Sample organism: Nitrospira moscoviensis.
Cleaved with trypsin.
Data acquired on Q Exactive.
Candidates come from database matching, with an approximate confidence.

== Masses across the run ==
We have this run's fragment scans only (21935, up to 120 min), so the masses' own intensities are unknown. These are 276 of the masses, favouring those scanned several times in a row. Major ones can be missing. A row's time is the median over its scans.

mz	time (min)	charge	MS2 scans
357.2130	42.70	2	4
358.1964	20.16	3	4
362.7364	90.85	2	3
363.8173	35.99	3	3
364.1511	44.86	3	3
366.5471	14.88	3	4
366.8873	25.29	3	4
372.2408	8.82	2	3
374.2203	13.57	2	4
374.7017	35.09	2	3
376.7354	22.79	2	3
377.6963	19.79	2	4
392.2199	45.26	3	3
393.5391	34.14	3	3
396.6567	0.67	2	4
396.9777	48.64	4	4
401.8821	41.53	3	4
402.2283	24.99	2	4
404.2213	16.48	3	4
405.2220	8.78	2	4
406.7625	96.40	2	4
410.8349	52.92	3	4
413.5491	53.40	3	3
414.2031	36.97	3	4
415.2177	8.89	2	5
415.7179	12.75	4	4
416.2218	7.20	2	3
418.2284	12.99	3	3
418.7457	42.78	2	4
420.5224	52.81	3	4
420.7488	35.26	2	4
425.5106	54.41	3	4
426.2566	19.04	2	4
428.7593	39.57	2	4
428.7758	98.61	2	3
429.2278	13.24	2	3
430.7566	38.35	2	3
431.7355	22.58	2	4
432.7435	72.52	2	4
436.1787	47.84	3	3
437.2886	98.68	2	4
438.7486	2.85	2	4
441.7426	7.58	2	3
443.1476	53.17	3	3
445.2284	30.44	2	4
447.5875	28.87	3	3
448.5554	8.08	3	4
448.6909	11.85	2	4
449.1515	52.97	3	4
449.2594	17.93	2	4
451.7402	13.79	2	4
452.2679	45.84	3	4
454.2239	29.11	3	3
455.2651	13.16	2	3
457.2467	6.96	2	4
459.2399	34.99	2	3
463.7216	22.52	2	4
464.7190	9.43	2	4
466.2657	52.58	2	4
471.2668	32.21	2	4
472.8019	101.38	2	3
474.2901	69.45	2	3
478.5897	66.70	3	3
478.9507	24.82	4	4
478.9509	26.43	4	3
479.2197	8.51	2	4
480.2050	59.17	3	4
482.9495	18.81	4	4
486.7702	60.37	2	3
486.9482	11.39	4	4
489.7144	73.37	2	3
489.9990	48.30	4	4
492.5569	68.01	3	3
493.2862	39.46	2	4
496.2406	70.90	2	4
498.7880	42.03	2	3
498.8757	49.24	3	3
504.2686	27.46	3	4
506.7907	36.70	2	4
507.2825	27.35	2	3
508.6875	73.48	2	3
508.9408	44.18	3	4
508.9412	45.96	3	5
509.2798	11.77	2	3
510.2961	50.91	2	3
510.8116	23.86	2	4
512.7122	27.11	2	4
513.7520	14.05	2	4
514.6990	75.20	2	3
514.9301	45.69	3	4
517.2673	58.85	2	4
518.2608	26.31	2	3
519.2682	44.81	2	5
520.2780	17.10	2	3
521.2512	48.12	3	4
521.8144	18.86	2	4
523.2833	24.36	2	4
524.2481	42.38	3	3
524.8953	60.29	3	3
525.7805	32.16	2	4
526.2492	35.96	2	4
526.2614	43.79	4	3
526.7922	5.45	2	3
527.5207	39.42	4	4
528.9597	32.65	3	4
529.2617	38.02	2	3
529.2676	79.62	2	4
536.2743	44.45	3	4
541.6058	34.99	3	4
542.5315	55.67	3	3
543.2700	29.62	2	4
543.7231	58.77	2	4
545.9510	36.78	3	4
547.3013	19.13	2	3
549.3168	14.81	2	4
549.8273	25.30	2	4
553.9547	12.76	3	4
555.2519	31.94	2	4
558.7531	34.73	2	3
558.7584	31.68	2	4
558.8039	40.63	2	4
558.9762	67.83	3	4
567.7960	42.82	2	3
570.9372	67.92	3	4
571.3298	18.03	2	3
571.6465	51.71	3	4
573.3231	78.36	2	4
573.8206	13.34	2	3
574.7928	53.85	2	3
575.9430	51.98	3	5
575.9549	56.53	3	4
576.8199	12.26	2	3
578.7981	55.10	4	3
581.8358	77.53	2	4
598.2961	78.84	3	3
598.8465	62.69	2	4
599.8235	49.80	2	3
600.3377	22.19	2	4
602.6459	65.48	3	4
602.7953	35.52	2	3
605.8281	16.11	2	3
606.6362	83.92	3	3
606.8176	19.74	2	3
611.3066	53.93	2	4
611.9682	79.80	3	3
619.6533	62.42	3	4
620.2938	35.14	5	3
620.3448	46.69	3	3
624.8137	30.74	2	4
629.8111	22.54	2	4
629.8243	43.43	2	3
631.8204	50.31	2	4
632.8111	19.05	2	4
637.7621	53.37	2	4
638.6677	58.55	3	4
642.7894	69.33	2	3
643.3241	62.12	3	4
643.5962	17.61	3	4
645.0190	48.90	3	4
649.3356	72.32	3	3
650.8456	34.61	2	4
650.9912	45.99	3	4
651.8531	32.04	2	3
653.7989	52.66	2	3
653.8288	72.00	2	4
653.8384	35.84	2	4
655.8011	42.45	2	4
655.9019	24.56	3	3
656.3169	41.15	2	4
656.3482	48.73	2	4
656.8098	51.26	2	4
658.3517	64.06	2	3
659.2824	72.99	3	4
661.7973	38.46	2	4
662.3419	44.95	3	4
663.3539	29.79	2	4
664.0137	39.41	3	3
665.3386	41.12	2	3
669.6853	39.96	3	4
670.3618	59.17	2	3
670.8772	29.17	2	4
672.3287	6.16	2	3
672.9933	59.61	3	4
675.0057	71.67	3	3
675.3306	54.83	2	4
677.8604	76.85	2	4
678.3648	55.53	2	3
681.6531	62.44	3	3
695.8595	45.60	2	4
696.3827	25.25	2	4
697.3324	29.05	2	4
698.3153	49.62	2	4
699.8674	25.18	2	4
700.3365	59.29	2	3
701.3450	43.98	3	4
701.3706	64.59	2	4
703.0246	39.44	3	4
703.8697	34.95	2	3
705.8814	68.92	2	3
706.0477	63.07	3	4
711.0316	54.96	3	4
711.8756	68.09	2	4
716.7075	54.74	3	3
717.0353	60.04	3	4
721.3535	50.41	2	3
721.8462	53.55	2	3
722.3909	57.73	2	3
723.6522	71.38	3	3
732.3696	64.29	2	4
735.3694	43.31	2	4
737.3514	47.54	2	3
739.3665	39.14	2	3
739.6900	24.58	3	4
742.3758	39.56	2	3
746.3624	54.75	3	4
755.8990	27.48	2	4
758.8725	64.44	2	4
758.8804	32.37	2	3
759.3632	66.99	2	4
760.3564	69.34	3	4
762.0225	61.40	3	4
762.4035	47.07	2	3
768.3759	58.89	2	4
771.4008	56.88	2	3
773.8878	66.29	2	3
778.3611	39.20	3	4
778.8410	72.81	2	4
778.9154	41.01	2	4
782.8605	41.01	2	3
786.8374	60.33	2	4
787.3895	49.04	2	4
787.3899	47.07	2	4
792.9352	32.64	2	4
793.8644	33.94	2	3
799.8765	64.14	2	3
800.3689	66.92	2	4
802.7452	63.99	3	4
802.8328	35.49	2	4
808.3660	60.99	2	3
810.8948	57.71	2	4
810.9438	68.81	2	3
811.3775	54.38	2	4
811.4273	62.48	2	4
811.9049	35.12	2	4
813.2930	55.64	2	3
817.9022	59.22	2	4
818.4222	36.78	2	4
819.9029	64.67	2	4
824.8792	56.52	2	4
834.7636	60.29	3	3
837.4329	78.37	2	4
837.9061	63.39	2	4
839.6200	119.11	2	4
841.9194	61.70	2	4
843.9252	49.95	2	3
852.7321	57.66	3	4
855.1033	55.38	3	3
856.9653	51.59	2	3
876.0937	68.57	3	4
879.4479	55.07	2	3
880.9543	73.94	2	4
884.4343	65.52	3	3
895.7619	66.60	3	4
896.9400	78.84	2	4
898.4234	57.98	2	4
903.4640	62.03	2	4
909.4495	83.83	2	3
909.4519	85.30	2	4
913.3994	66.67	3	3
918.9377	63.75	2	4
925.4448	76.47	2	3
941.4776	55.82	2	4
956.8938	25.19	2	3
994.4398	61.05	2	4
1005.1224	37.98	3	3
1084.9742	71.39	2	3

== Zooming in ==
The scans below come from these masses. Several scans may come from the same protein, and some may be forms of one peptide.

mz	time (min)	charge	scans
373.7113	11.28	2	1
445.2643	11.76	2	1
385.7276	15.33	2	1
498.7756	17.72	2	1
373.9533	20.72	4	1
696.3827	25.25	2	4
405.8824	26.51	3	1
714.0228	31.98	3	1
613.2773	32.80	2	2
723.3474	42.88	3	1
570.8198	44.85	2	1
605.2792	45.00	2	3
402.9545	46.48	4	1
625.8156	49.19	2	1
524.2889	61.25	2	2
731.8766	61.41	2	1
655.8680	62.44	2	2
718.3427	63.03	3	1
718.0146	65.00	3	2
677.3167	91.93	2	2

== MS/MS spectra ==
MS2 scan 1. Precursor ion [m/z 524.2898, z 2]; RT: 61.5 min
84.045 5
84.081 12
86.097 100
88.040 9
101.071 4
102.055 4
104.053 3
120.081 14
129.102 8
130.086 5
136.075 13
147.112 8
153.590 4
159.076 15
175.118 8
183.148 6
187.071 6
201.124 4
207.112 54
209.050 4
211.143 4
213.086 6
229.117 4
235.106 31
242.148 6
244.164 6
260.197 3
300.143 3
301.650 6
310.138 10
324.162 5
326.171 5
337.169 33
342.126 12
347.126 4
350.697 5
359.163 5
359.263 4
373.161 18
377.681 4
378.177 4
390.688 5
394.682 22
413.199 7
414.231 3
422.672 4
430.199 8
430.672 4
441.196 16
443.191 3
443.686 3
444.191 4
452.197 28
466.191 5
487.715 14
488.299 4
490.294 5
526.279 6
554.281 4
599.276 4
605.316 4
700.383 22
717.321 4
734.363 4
Interpretation: SFIPDEVLK (0.99)
From: Arsenite methyltransferase (NITMOv2_4157, A0A0K2GIU5)
Matched peaks:
m/z 86.097: immonium L/I
m/z 207.112: a2+
m/z 235.106: b2+
m/z 700.383: y6+
m/z 441.196: int. PDEV
m/z 120.081: immonium F
m/z 342.126: int. PDE
m/z 84.081: immonium K-NH3
m/z 88.040: immonium D
m/z 129.102: y1-H2O+
m/z 147.112: y1+
m/z 130.086: y1-NH3+
m/z 350.697: y6++
m/z 84.045: immonium E-H2O
m/z 326.171: int. IPD
m/z 359.263: y3+
m/z 554.281: int. PDEVL
m/z 102.055: immonium E
m/z 488.299: y4+
m/z 260.197: y2+

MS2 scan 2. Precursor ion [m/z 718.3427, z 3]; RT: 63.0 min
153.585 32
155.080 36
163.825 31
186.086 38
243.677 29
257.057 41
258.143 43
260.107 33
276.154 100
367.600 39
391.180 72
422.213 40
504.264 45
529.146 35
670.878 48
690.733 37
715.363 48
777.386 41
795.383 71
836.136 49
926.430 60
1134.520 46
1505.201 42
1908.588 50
Interpretation: GTLKDEAQAGAGQMGAYLN[+0.9840]EK (0.90)
From: Light-independent protochlorophyllide reductase subunit B-like C-terminal domain-containing protein (NITMOv2_0340, A0A0K2G743)
Matched peaks:
m/z 276.154: y2+
m/z 391.180: y3+
m/z 795.383: y7+
m/z 926.430: y8+
m/z 715.363: b7+
m/z 504.264: y4+
m/z 258.143: b5++
m/z 777.386: y7-H2O+
m/z 422.213: b8++
m/z 186.086: int. GQ
m/z 260.107: int. QM

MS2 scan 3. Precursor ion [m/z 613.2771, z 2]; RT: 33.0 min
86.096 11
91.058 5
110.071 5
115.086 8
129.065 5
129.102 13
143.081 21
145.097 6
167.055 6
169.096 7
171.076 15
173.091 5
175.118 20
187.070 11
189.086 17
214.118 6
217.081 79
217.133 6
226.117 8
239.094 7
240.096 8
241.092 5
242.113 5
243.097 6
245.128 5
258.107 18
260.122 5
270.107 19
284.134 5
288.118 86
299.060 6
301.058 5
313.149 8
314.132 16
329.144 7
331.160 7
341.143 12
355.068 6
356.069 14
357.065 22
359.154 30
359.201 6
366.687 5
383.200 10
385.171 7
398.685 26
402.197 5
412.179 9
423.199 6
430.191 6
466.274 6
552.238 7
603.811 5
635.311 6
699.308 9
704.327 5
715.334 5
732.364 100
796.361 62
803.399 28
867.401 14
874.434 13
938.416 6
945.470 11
Interpretation: TDAAAPFEM[+15.9949]TR (0.99)
From: Light-independent protochlorophyllide reductase subunit B-like C-terminal domain-containing protein (NITMOv2_0340, A0A0K2G743)
Matched peaks:
m/z 732.364: y6-CH4SO+
m/z 288.118: b3+
m/z 217.081: b2+
m/z 796.361: y6+
m/z 359.154: b4+
m/z 803.399: y7-CH4SO+
m/z 398.685: y6++
m/z 143.081: int. AA
m/z 175.118: y1+
m/z 270.107: b3-H2O+
m/z 258.107: int. DAA
m/z 189.086: a2+
m/z 867.401: y7+
m/z 874.434: y8-CH4SO+
m/z 341.143: b4-H2O+
m/z 945.470: y9-CH4SO+
m/z 187.070: int. DA
m/z 699.308: y5+
m/z 412.179: b5-H2O+
m/z 115.086: int. AA-CO
m/z 169.096: int. AP
m/z 331.160: a4+
m/z 552.238: y4+
m/z 329.144: int. DAAA
m/z 359.201: y3-CH4SO+
m/z 423.199: y3+
m/z 214.118: int. AAA
m/z 430.191: b5+
m/z 635.311: y5-CH4SO+
m/z 217.133: int. PF-CO
m/z 260.122: a3+
m/z 366.687: y6-CH4SO++
m/z 402.197: a5+
m/z 245.128: int. PF

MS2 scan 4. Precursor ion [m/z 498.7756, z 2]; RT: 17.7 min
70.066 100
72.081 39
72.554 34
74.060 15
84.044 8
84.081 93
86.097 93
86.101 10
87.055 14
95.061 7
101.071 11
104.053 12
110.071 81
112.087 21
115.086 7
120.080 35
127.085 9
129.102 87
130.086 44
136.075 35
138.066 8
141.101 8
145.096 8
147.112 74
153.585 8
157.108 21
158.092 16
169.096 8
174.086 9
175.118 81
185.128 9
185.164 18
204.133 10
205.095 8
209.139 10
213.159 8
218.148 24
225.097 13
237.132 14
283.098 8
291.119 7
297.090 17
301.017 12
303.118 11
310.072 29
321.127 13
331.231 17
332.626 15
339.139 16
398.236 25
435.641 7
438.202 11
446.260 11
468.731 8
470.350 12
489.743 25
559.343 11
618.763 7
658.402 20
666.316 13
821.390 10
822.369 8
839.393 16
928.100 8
Interpretation: NSHVIDLAK (0.99)
From: Putative 2-deoxycytidine 5-triphosphate deaminase (NITMOv2_4080, A0A0K2GHY9)
Matched peaks:
m/z 86.097: immonium L/I
m/z 84.081: immonium K-NH3
m/z 129.102: y1-H2O+
m/z 110.071: immonium H
m/z 147.112: y1+
m/z 130.086: y1-NH3+
m/z 72.081: immonium V
m/z 398.236: y7++
m/z 218.148: y2+
m/z 658.402: y6+
m/z 331.231: y3+
m/z 339.139: b3+
m/z 87.055: a1+
m/z 666.316: b6+
m/z 321.127: b3-H2O+
m/z 446.260: y4+
m/z 559.343: y5+
m/z 438.202: b4+
m/z 174.086: a2+

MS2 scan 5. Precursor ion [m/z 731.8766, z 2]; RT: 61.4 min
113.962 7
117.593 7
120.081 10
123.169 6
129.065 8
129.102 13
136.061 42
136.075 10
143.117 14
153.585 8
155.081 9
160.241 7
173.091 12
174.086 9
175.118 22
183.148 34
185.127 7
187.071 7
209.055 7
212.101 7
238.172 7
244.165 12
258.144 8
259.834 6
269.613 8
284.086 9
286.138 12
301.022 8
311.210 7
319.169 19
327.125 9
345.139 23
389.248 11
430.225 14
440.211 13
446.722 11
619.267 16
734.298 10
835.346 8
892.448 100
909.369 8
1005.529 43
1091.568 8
Interpretation: ATDGILPYQDITR (0.99)
From: Putative 2-deoxycytidine 5-triphosphate deaminase (NITMOv2_4080, A0A0K2GHY9)
Matched peaks:
m/z 892.448: y7+
m/z 1005.529: y8+
m/z 345.139: b4+
m/z 175.118: y1+
m/z 440.211: b5-H2O+
m/z 173.091: b2+
m/z 286.138: int. DGI
m/z 389.248: y3+
m/z 446.722: y7++
m/z 136.075: immonium Y
m/z 327.125: b4-H2O+
m/z 155.081: b2-H2O+

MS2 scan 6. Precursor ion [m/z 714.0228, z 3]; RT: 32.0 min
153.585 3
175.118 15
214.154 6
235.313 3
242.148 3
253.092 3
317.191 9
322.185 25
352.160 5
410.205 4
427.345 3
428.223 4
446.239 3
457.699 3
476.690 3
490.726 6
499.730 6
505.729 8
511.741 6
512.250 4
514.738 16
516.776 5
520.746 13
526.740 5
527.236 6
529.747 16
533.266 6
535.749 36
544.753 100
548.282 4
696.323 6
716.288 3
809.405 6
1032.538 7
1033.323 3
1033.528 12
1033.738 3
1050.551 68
Interpretation: no confident match

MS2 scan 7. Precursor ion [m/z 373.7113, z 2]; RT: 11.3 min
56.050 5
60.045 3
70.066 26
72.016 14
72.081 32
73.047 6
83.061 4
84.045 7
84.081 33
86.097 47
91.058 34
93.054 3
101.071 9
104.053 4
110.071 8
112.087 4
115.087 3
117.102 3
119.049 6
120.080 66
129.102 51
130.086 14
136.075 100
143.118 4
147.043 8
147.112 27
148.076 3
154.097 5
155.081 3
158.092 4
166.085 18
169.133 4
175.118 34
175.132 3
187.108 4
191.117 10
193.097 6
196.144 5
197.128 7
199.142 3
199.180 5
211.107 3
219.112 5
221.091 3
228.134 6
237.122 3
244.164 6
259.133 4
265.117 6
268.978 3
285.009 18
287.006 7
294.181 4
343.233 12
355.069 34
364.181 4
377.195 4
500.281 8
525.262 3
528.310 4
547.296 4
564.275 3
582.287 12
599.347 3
Interpretation: FAGQPVK (0.95)
From: Putative Oxidoreductase with FAD/NAD(P)-binding domain (NITMOv2_2036, A0A0K2GBY1)
Matched peaks:
m/z 120.080: immonium F
m/z 129.102: y1-H2O+
m/z 84.081: immonium K-NH3
m/z 72.081: immonium V
m/z 147.112: y1+
m/z 70.066: immonium P
m/z 130.086: y1-NH3+
m/z 343.233: y3+
m/z 191.117: a2+
m/z 101.071: immonium Q
m/z 84.045: immonium Q-NH3
m/z 219.112: b2+
m/z 528.310: y5+
m/z 599.347: y6+

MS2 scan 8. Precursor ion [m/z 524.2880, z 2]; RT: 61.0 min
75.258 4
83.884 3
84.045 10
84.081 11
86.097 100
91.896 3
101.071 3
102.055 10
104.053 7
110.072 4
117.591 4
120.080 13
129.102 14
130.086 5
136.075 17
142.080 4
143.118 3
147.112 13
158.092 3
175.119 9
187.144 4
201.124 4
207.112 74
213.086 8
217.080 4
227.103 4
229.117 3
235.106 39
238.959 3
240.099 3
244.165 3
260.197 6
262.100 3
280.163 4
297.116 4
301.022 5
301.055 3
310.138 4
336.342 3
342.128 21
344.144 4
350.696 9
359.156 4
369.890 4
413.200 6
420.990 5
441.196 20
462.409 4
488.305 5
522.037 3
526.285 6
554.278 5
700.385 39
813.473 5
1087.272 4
The same precursor as scan 1 and at about the same time. Shared peaks include that scan's b2+, y1+, y2+, y4+, y6+ and y6++.
Interpretation: SFIPDEVLK (0.99)
From: Arsenite methyltransferase (NITMOv2_4157, A0A0K2GIU5)
Matched peaks:
m/z 86.097: immonium L/I
m/z 207.112: a2+
m/z 700.385: y6+
m/z 235.106: b2+
m/z 342.128: int. PDE
m/z 441.196: int. PDEV
m/z 129.102: y1-H2O+
m/z 147.112: y1+
m/z 120.080: immonium F
m/z 84.081: immonium K-NH3
m/z 102.055: immonium E
m/z 84.045: immonium E-H2O
m/z 350.696: y6++
m/z 213.086: int. PD
m/z 260.197: y2+
m/z 130.086: y1-NH3+
m/z 813.473: y7+
m/z 488.305: y4+
m/z 554.278: int. PDEVL
m/z 344.144: int. DEV
m/z 201.124: int. EV-CO
m/z 229.117: int. EV

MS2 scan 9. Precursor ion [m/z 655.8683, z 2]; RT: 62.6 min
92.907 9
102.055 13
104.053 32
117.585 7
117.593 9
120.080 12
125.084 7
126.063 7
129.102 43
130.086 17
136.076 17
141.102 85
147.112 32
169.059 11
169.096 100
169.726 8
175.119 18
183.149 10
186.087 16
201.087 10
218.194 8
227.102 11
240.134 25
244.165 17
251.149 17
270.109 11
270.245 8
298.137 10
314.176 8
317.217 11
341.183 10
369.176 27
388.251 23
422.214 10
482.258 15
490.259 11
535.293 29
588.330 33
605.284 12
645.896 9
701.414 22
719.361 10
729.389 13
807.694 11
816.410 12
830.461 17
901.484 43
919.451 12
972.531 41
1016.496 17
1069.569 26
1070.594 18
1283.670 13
Interpretation: AGIPAAEIAEAGLK (0.99)
From: Glucokinase (glk, A0A0K2G7X1)
Matched peaks:
m/z 901.484: y9+
m/z 129.102: y1-H2O+
m/z 972.531: y10+
m/z 588.330: y6+
m/z 147.112: y1+
m/z 535.293: y11++
m/z 369.176: int. PAAE
m/z 1069.569: y11+
m/z 240.134: int. PAA
m/z 388.251: y4+
m/z 701.414: y7+
m/z 130.086: y1-NH3+
m/z 830.461: y8+
m/z 482.258: int. PAAEI
m/z 102.055: immonium E
m/z 317.217: y3+

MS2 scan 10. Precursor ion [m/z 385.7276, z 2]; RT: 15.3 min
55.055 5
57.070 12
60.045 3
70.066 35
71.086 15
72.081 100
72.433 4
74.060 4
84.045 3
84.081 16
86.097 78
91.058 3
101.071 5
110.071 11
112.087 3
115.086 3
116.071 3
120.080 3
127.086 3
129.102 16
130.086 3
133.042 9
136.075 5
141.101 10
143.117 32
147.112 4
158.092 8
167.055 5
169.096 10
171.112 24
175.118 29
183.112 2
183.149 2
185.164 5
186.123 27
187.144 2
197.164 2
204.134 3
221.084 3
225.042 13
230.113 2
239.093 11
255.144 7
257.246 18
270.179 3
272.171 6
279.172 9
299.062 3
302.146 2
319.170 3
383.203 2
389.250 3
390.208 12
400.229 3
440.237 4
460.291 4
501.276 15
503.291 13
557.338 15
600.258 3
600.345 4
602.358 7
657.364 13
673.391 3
Interpretation: LGVTQPR (0.99)
From: HTH cro/C1-type domain-containing protein (NITMOv2_2029, A0A0K2GBW7)
Matched peaks:
m/z 72.081: immonium V
m/z 86.097: immonium L/I
m/z 70.066: immonium P
m/z 143.117: a2+
m/z 175.118: y1+
m/z 171.112: b2+
m/z 501.276: y4+
m/z 657.364: y6+
m/z 158.092: y1-NH3+
m/z 255.144: y2-NH3+
m/z 272.171: y2+
m/z 101.071: immonium Q
m/z 600.345: y5+
m/z 74.060: immonium T
m/z 112.087: immonium R-NH3
m/z 84.045: immonium Q-NH3
m/z 270.179: b3+
m/z 400.229: y3+
m/z 230.113: int. TQ
m/z 383.203: y3-NH3+

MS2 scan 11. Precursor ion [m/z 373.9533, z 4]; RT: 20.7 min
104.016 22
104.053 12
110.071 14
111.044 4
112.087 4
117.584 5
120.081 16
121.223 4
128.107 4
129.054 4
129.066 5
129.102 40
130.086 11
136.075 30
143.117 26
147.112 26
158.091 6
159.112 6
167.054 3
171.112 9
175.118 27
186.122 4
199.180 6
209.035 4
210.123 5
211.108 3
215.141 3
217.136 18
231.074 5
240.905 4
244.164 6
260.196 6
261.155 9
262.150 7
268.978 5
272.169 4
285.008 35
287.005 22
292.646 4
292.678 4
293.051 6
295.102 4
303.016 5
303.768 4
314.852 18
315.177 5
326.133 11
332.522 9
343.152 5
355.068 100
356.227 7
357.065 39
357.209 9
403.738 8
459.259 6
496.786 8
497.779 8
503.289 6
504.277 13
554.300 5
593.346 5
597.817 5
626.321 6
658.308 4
Interpretation: AVAGSDSVGRPHIAR (0.99)
From: Phosphoesterase (trpH, A0A0K2GB99)
Matched peaks:
m/z 175.118: y1+
m/z 143.117: a2+
m/z 110.071: immonium H
m/z 171.112: b2+
m/z 496.786: y9++
m/z 403.738: y7++
m/z 158.091: y1-NH3+
m/z 626.321: y12++
m/z 593.346: y5+
m/z 597.817: y11++
m/z 554.300: y10++
m/z 112.087: immonium R-NH3

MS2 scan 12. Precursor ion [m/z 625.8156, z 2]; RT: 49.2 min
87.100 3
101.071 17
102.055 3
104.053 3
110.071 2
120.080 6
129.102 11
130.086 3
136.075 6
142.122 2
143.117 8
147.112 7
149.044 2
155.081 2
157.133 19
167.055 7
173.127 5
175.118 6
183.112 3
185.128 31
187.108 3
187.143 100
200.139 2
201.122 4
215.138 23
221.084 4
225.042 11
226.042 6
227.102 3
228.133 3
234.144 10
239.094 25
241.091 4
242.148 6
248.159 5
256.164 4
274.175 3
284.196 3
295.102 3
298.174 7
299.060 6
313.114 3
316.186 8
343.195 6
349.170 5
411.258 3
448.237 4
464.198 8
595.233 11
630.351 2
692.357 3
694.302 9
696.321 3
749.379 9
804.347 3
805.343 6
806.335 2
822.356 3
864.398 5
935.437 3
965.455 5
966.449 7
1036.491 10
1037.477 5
Interpretation: TITLQVMDDSK (0.99)
From: Light-independent protochlorophyllide reductase subunit B-like C-terminal domain-containing protein (NITMOv2_0340, A0A0K2G743)
Matched peaks:
m/z 187.143: a2+
m/z 215.138: b2+
m/z 101.071: immonium Q
m/z 595.233: y5+
m/z 129.102: y1-H2O+
m/z 234.144: y2+
m/z 1036.491: y9+
m/z 694.302: y6+
m/z 464.198: y4+
m/z 316.186: b3+
m/z 298.174: b3-H2O+
m/z 147.112: y1+
m/z 805.343: y7-NH3+
m/z 343.195: int. TLQ
m/z 242.148: int. LQ
m/z 349.170: y3+
m/z 822.356: y7+
m/z 935.437: y8+
m/z 104.053: immonium M
m/z 228.133: int. QV
m/z 411.258: b4-H2O+
m/z 130.086: y1-NH3+
m/z 804.347: y7-H2O+
m/z 200.139: int. QV-CO
Another precursor seems to contribute: LAVTDGPFAETK (2+, m/z 624.83): b2+ 185.128, y2+ 248.159, b3+ 284.196, y4+ 448.237, y6+ 692.357, y7+ 749.379, y8+ 864.398, y9+ 965.455

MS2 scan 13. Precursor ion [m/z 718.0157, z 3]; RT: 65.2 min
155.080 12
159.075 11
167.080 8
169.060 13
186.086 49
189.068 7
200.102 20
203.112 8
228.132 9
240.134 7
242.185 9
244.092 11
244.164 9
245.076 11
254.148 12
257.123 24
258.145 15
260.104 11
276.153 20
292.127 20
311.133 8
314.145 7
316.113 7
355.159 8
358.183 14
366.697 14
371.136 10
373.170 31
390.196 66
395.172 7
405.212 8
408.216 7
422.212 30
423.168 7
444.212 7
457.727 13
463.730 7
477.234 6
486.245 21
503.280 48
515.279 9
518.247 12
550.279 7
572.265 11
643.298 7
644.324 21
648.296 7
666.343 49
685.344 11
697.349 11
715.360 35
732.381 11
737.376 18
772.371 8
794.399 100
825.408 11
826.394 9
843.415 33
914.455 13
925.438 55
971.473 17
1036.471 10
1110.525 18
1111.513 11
Against scan 2, the neutral mass is about 0.98 Da lighter. The peaks in common include scan 2's b5++, b7+, b8++ and y2+. Shifted by that mass: scan 2's y3+ to 390.196, y4+ to 503.280, y7+ to 794.399, y8+ to 925.438.
Interpretation: GTLKDEAQAGAGQMGAYLNEK (0.99)
From: Light-independent protochlorophyllide reductase subunit B-like C-terminal domain-containing protein (NITMOv2_0340, A0A0K2G743)
Matched peaks:
m/z 794.399: y7+
m/z 390.196: y3+
m/z 925.438: y8+
m/z 186.086: int. GQ
m/z 666.343: y5+
m/z 503.280: y4+
m/z 715.360: b7+
m/z 843.415: b8+
m/z 373.170: y3-NH3+
m/z 422.212: b8++
m/z 257.123: int. QAG
m/z 644.324: b6+
m/z 486.245: b10++
m/z 276.153: y2+
m/z 292.127: int. GAY
m/z 200.102: int. AQ
m/z 1110.525: y10+
m/z 737.376: y6+
m/z 971.473: b10+
m/z 258.145: b5++
m/z 358.183: b7++
m/z 457.727: b9++
m/z 914.455: b9+
m/z 254.148: b3-H2O+
m/z 518.247: y9-H2O++
m/z 245.076: int. DE
m/z 244.092: int. NE
m/z 260.104: int. QM
m/z 697.349: b7-H2O+
m/z 825.408: b8-H2O+
m/z 159.075: b2+
m/z 1036.471: y9-NH3+
m/z 515.279: b5+
m/z 826.394: b8-NH3+
m/z 228.132: int. LN
m/z 242.185: int. LK
m/z 244.164: a3+
m/z 405.212: int. GAYL
m/z 423.168: int. MGAY
m/z 189.068: int. MG
m/z 314.145: int. GAGQ
m/z 316.113: int. DEA
m/z 477.234: b10-H2O++

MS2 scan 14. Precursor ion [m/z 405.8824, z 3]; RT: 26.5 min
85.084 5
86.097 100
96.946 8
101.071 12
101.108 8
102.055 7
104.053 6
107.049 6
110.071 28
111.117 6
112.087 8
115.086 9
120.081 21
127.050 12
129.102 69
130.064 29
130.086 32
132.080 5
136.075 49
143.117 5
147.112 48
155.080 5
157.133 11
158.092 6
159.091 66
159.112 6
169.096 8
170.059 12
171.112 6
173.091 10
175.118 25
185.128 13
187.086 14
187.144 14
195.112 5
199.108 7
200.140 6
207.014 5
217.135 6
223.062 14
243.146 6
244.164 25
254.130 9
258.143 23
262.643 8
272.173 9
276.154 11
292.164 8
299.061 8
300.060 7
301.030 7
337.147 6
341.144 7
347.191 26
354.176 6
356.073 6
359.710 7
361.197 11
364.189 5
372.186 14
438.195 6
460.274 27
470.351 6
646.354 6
Interpretation: KNEPTWLAEK (0.99)
From: Glucokinase (glk, A0A0K2G7X1)
Matched peaks:
m/z 86.097: immonium L/I
m/z 129.102: y1-H2O+
m/z 159.091: immonium W
m/z 147.112: y1+
m/z 130.086: y1-NH3+
m/z 460.274: y4+
m/z 347.191: y3+
m/z 258.143: y2-H2O+
m/z 372.186: b3+
m/z 276.154: y2+
m/z 101.108: a1+
m/z 102.055: immonium E
m/z 341.144: int. NEP
m/z 354.176: b3-H2O+
m/z 243.146: b2+
m/z 646.354: y5+

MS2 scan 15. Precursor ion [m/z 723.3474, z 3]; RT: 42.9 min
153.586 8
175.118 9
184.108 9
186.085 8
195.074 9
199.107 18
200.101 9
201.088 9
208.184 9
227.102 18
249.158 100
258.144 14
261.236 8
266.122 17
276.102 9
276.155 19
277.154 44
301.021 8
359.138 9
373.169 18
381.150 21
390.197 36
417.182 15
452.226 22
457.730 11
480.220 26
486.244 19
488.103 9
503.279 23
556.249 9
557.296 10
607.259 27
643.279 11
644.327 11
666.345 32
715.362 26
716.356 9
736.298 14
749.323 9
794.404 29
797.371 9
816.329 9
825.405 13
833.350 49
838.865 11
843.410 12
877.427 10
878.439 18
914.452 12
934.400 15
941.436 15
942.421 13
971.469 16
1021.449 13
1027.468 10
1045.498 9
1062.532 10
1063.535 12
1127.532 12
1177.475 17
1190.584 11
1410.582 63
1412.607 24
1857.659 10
Relative to scan 13, the neutral mass is about 16.00 Da heavier. Recurring here: that scan's b9++, b10+, b10++, y2+, y3+, y4+, y5+ and y7+. Moved by the same mass: scan 13's y8+ to 941.436.
Interpretation: GTLKDEAQAGAGQM[+15.9949]GAYLNEK (0.99)
From: Light-independent protochlorophyllide reductase subunit B-like C-terminal domain-containing protein (NITMOv2_0340, A0A0K2G743)
Matched peaks:
m/z 390.197: y3+
m/z 666.345: y5+
m/z 794.404: y7+
m/z 715.362: b7+
m/z 503.279: y4+
m/z 276.155: y2+
m/z 486.244: b10++
m/z 373.169: y3-NH3+
m/z 971.469: b10+
m/z 941.436: y8+
m/z 258.144: b5++
m/z 825.405: b8-H2O+
m/z 843.410: b8+
m/z 914.452: b9+
m/z 457.730: b9++
m/z 644.327: b6+
m/z 276.102: int. M[+15.9949]GA
m/z 200.101: int. AGA
m/z 186.085: int. GAG

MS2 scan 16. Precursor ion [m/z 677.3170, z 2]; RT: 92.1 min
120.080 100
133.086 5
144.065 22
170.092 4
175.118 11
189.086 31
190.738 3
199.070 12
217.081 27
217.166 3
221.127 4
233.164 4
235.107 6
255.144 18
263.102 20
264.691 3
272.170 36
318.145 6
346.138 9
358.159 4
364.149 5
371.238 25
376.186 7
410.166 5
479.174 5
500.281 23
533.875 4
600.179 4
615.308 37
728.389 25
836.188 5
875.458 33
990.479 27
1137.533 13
Interpretation: DTFDFLDEVPR (0.99)
From: NADH-quinone oxidoreductase subunit C (nuoC, A0A0K2G6P8)
Matched peaks:
m/z 120.080: immonium F
m/z 615.308: y5+
m/z 272.170: y2+
m/z 875.458: y7+
m/z 189.086: a2+
m/z 217.081: b2+
m/z 990.479: y8+
m/z 728.389: y6+
m/z 371.238: y3+
m/z 500.281: y4+
m/z 263.102: int. FD
m/z 255.144: y2-NH3+
m/z 199.070: b2-H2O+
m/z 175.118: y1+
m/z 346.138: b3-H2O+
m/z 376.186: int. DFL
m/z 235.107: int. FD-CO
m/z 364.149: b3+
m/z 479.174: b4+
m/z 410.166: int. FDF
m/z 358.159: int. LDE

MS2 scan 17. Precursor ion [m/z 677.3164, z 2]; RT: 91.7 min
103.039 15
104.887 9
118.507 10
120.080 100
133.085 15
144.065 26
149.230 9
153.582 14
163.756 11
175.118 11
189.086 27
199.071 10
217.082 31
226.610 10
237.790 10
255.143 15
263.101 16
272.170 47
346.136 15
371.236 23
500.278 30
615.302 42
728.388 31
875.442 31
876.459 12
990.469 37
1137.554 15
Same precursor as scan 16 and at about the same time. The peaks in common include scan 16's y1+, y2+, y3+, y4+, y5+, y6+, y7+ and y8+.
Interpretation: DTFDFLDEVPR (0.99)
From: NADH-quinone oxidoreductase subunit C (nuoC, A0A0K2G6P8)
Matched peaks:
m/z 120.080: immonium F
m/z 272.170: y2+
m/z 615.302: y5+
m/z 990.469: y8+
m/z 875.442: y7+
m/z 728.388: y6+
m/z 217.082: b2+
m/z 500.278: y4+
m/z 189.086: a2+
m/z 371.236: y3+
m/z 263.101: int. FD
m/z 1137.554: y9+
m/z 346.136: b3-H2O+
m/z 255.143: y2-NH3+
m/z 175.118: y1+
m/z 199.071: b2-H2O+

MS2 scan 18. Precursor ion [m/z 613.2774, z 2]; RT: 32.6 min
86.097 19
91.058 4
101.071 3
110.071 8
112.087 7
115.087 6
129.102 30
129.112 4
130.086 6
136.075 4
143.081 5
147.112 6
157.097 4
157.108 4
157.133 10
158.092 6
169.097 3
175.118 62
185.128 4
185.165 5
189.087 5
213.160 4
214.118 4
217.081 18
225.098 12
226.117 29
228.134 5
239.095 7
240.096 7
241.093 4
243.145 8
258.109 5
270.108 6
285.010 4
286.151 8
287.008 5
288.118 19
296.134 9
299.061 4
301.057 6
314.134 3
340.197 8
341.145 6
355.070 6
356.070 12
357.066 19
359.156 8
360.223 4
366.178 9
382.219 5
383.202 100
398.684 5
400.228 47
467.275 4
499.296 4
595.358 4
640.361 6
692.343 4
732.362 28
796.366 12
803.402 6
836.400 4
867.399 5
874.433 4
The same precursor as scan 3 and at about the same time. Shared peaks include that scan's b2+, b3+, b4+, y1+, y6+, y6++ and y7+.
Interpretation: TDAAAPFEM[+15.9949]TR (0.99)
From: Light-independent protochlorophyllide reductase subunit B-like C-terminal domain-containing protein (NITMOv2_0340, A0A0K2G743)
Matched peaks:
m/z 175.118: y1+
m/z 732.362: y6-CH4SO+
m/z 288.118: b3+
m/z 217.081: b2+
m/z 796.366: y6+
m/z 359.156: b4+
m/z 112.087: immonium R-NH3
m/z 803.402: y7-CH4SO+
m/z 270.108: b3-H2O+
m/z 158.092: y1-NH3+
m/z 341.145: b4-H2O+
m/z 398.684: y6++
m/z 258.109: int. DAA
m/z 867.399: y7+
m/z 189.087: a2+
m/z 874.433: y8-CH4SO+
m/z 214.118: int. AAA
m/z 157.108: y1-H2O+
m/z 129.112: immonium R

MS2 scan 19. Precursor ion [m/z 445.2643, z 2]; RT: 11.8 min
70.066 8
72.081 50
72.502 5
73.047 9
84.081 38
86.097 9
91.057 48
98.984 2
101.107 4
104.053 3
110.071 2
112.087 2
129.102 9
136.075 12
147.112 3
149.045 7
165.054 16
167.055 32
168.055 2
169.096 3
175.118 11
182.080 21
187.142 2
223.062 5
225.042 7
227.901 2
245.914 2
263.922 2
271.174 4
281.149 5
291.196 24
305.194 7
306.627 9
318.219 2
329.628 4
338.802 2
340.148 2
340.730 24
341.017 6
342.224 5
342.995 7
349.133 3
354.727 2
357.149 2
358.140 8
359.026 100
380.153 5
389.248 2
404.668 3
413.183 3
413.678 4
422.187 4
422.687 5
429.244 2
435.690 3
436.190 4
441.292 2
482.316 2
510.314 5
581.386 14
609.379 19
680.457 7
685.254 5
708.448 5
Interpretation: GKRPAVVY (0.90)
From: Uncharacterized protein (NITMOv2_3221, A0A0K2GF84)
Matched peaks:
m/z 72.081: immonium V
m/z 84.081: immonium K-NH3
m/z 182.080: y1+
m/z 609.379: b6+
m/z 581.386: a6+
m/z 136.075: immonium Y
m/z 70.066: immonium P
m/z 680.457: a7+
m/z 305.194: b6++
m/z 281.149: y2+
m/z 342.224: b3+
m/z 708.448: b7+
m/z 510.314: b5+
m/z 101.107: immonium K
m/z 169.096: b2-NH3+
m/z 482.316: a5+
m/z 354.727: b7++
m/z 112.087: immonium R-NH3

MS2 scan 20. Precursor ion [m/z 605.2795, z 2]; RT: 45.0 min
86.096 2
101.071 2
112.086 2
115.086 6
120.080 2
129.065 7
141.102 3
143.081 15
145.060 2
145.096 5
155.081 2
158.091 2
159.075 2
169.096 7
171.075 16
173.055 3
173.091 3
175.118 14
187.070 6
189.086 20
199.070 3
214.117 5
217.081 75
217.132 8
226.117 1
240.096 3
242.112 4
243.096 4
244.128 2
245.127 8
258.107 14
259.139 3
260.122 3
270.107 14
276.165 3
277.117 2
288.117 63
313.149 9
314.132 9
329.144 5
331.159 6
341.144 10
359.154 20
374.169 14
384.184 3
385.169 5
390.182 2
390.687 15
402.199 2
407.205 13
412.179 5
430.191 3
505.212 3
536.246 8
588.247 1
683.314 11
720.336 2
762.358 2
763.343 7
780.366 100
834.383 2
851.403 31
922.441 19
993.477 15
Relative to scan 3, the neutral mass is about 16.00 Da lighter. Shared peaks include scan 3's b2+, b3+, b4+, b5+ and y1+. Shifted by that mass, divided by the ion's charge: that scan's y3+ to 407.205, y4+ to 536.246, y5+ to 683.314, y6+ to 780.366, y6++ to 390.687.
Interpretation: TDAAAPFEMTR (0.99)
From: Light-independent protochlorophyllide reductase subunit B-like C-terminal domain-containing protein (NITMOv2_0340, A0A0K2G743)
Matched peaks:
m/z 780.366: y6+
m/z 217.081: b2+
m/z 288.117: b3+
m/z 851.403: y7+
m/z 359.154: b4+
m/z 189.086: a2+
m/z 922.441: y8+
m/z 143.081: int. AA
m/z 993.477: y9+
m/z 390.687: y6++
m/z 374.169: int. PFE
m/z 175.118: y1+
m/z 258.107: int. DAA
m/z 270.107: b3-H2O+
m/z 407.205: y3+
m/z 683.314: y5+
m/z 341.144: b4-H2O+
m/z 536.246: y4+
m/z 245.127: int. PF
m/z 217.132: int. PF-CO
m/z 763.343: y6-NH3+
m/z 169.096: int. AP
m/z 187.070: int. DA
m/z 115.086: int. AA-CO
m/z 331.159: a4+
m/z 412.179: b5-H2O+
m/z 214.117: int. AAA
m/z 329.144: int. DAAA
m/z 259.139: y2-NH3+
m/z 430.191: b5+
m/z 505.212: int. PFEM
m/z 276.165: y2+
m/z 199.070: b2-H2O+
m/z 260.122: a3+
m/z 141.102: int. AP-CO
m/z 390.182: y3-NH3+
m/z 834.383: y7-NH3+
m/z 277.117: int. FE
m/z 402.199: a5+
m/z 159.075: int. DA-CO
m/z 120.080: immonium F
m/z 762.358: y6-H2O+
m/z 158.091: y1-NH3+
m/z 112.086: immonium R-NH3

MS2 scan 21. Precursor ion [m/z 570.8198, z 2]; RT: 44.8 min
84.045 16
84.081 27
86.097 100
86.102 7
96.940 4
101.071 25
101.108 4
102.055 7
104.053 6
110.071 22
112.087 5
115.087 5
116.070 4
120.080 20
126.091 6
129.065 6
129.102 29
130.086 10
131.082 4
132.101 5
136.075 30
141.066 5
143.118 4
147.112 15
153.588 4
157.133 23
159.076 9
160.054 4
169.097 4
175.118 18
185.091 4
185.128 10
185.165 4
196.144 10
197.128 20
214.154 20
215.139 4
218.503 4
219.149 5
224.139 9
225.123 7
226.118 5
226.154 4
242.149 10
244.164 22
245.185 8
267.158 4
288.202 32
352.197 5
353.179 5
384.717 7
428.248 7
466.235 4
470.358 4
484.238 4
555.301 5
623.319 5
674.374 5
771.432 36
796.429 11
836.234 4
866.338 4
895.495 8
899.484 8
Interpretation: QIQPASLDLR (0.99)
From: Putative 2-deoxycytidine 5-triphosphate deaminase (NITMOv2_4080, A0A0K2GHY9)
Matched peaks:
m/z 86.097: immonium L/I
m/z 771.432: y7+
m/z 288.202: y2+
m/z 101.071: a1+
m/z 214.154: a2+
m/z 175.118: y1+
m/z 84.045: immonium Q-NH3
m/z 242.149: b2+
m/z 224.139: b2-H2O+
m/z 899.484: y8+
m/z 225.123: b2-NH3+
m/z 353.179: b3-NH3+
m/z 112.087: immonium R-NH3
m/z 352.197: b3-H2O+
m/z 674.374: y6+
m/z 484.238: int. PASLD

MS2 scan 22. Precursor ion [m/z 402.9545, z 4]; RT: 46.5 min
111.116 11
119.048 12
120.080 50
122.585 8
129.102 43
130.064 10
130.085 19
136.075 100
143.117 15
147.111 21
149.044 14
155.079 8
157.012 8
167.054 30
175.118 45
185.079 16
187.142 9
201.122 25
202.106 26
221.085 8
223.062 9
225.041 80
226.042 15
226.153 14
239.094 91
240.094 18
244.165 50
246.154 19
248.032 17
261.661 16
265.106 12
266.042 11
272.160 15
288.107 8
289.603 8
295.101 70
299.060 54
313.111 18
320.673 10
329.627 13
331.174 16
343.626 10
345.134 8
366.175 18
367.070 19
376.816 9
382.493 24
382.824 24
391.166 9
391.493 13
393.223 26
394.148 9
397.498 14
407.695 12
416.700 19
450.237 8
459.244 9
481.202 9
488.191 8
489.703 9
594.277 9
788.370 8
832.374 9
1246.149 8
Interpretation: DLDHLHTIAEGYPK (0.90)
From: DNA 3'-5' helicase (NITMOv2_1186, A0A0K2G9J8)
Matched peaks:
m/z 136.075: immonium Y
m/z 244.165: y2+
m/z 129.102: y1-H2O+
m/z 201.122: a2+
m/z 147.111: y1+
m/z 416.700: b7++
m/z 130.085: y1-NH3+
m/z 366.175: b6++
m/z 226.153: y2-H2O+
m/z 407.695: b7-H2O++
m/z 481.202: b4+
m/z 594.277: b5+
m/z 832.374: b7+
m/z 122.585: y2++

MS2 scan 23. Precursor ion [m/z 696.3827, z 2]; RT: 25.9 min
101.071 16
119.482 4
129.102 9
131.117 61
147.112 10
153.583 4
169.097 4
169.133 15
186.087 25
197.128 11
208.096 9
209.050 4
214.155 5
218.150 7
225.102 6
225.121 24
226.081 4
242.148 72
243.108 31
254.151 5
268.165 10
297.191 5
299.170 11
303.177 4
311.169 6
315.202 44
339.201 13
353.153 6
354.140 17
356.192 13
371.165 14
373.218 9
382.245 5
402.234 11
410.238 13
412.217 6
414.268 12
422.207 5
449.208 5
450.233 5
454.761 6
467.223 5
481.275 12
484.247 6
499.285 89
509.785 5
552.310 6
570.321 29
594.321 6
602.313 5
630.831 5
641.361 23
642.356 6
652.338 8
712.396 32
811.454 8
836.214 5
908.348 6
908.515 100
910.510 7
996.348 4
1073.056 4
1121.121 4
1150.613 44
Interpretation: IQGGQPVAAAPSPAK (0.99)
From: Light-independent protochlorophyllide reductase subunit B-like C-terminal domain-containing protein (NITMOv2_0340, A0A0K2G743)
Matched peaks:
m/z 908.515: y10+
m/z 499.285: y5+
m/z 242.148: b2+
m/z 1150.613: y13+
m/z 315.202: y3+
m/z 712.396: y8+
m/z 243.108: int. QGG
m/z 570.321: y6+
m/z 186.087: int. QG
m/z 225.121: b2-NH3+
m/z 641.361: y7+
m/z 101.071: immonium Q
m/z 169.133: int. PV-CO
m/z 371.165: int. QGGQ
m/z 339.201: int. PVAA
m/z 356.192: b4+
m/z 410.238: int. PVAAA
m/z 481.275: y5-H2O+
m/z 402.234: y4+
m/z 197.128: int. PV
m/z 299.170: b3+
m/z 147.112: y1+
m/z 268.165: int. PVA
m/z 129.102: y1-H2O+
m/z 811.454: y9+
m/z 218.150: y2+
m/z 484.247: b5+
m/z 311.169: int. AAAP
m/z 454.761: y10++
m/z 552.310: y6-H2O+
m/z 509.785: y11-H2O++
m/z 214.155: a2+
m/z 297.191: y3-H2O+
m/z 630.831: y14-H2O++
m/z 467.223: b5-NH3+
m/z 169.097: int. AP

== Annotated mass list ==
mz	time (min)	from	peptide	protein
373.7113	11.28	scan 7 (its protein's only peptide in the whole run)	FAGQPVK	Putative Oxidoreductase with FAD/NAD(P)-binding domain (A0A0K2GBY1) (rests on one peptide)
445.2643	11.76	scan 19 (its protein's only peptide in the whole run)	GKRPAVVY	Uncharacterized protein (A0A0K2GF84) (rests on one peptide)
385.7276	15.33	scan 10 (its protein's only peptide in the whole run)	LGVTQPR	HTH cro/C1-type domain-containing protein (A0A0K2GBW7) (rests on one peptide)
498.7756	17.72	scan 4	NSHVIDLAK	Putative 2-deoxycytidine 5-triphosphate deaminase (A0A0K2GHY9)
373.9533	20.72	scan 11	AVAGSDSVGRPHIAR	trpH
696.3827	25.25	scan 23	IQGGQPVAAAPSPAK	Light-independent protochlorophyllide reductase subunit B-like C-terminal domain-containing protein (A0A0K2G743)
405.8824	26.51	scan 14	KNEPTWLAEK	glk
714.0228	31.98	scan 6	not assigned	-
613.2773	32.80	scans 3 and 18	TDAAAPFEM[+15.9949]TR	Light-independent protochlorophyllide reductase subunit B-like C-terminal domain-containing protein (A0A0K2G743)
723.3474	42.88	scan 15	GTLKDEAQAGAGQM[+15.9949]GAYLNEK	Light-independent protochlorophyllide reductase subunit B-like C-terminal domain-containing protein (A0A0K2G743)
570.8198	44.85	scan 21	QIQPASLDLR	Putative 2-deoxycytidine 5-triphosphate deaminase (A0A0K2GHY9)
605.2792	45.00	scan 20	TDAAAPFEMTR	Light-independent protochlorophyllide reductase subunit B-like C-terminal domain-containing protein (A0A0K2G743)
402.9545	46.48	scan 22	DLDHLHTIAEGYPK	DNA 3'-5' helicase (A0A0K2G9J8)
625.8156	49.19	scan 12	TITLQVMDDSK	Light-independent protochlorophyllide reductase subunit B-like C-terminal domain-containing protein (A0A0K2G743)
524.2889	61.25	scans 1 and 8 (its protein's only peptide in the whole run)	SFIPDEVLK	Arsenite methyltransferase (A0A0K2GIU5) (rests on one peptide)
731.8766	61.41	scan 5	ATDGILPYQDITR	Putative 2-deoxycytidine 5-triphosphate deaminase (A0A0K2GHY9)
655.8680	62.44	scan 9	AGIPAAEIAEAGLK	glk
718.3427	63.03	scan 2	GTLKDEAQAGAGQMGAYLN[+0.9840]EK	Light-independent protochlorophyllide reductase subunit B-like C-terminal domain-containing protein (A0A0K2G743)
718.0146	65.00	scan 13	GTLKDEAQAGAGQMGAYLNEK	Light-independent protochlorophyllide reductase subunit B-like C-terminal domain-containing protein (A0A0K2G743)
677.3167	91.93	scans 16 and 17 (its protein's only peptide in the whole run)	DTFDFLDEVPR	nuoC (rests on one peptide)

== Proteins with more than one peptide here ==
- Scans 2, 3, 12, 13, 15, 18, 20 and 23: 4 peptides of Light-independent protochlorophyllide reductase subunit B-like C-terminal domain-containing protein (NITMOv2_0340, A0A0K2G743). These scans cover residues 61-107 and 180-190 of its 250 residues.
- Scans 4, 5 and 21: 3 peptides of Putative 2-deoxycytidine 5-triphosphate deaminase (NITMOv2_4080, A0A0K2GHY9). These scans cover residues 5-17, 34-43 and 238-246 of its 384 residues.
- Scans 9 and 14: 2 peptides of Glucokinase (glk, A0A0K2G7X1). These scans cover residues 231-240 and 243-256 of its 355 residues.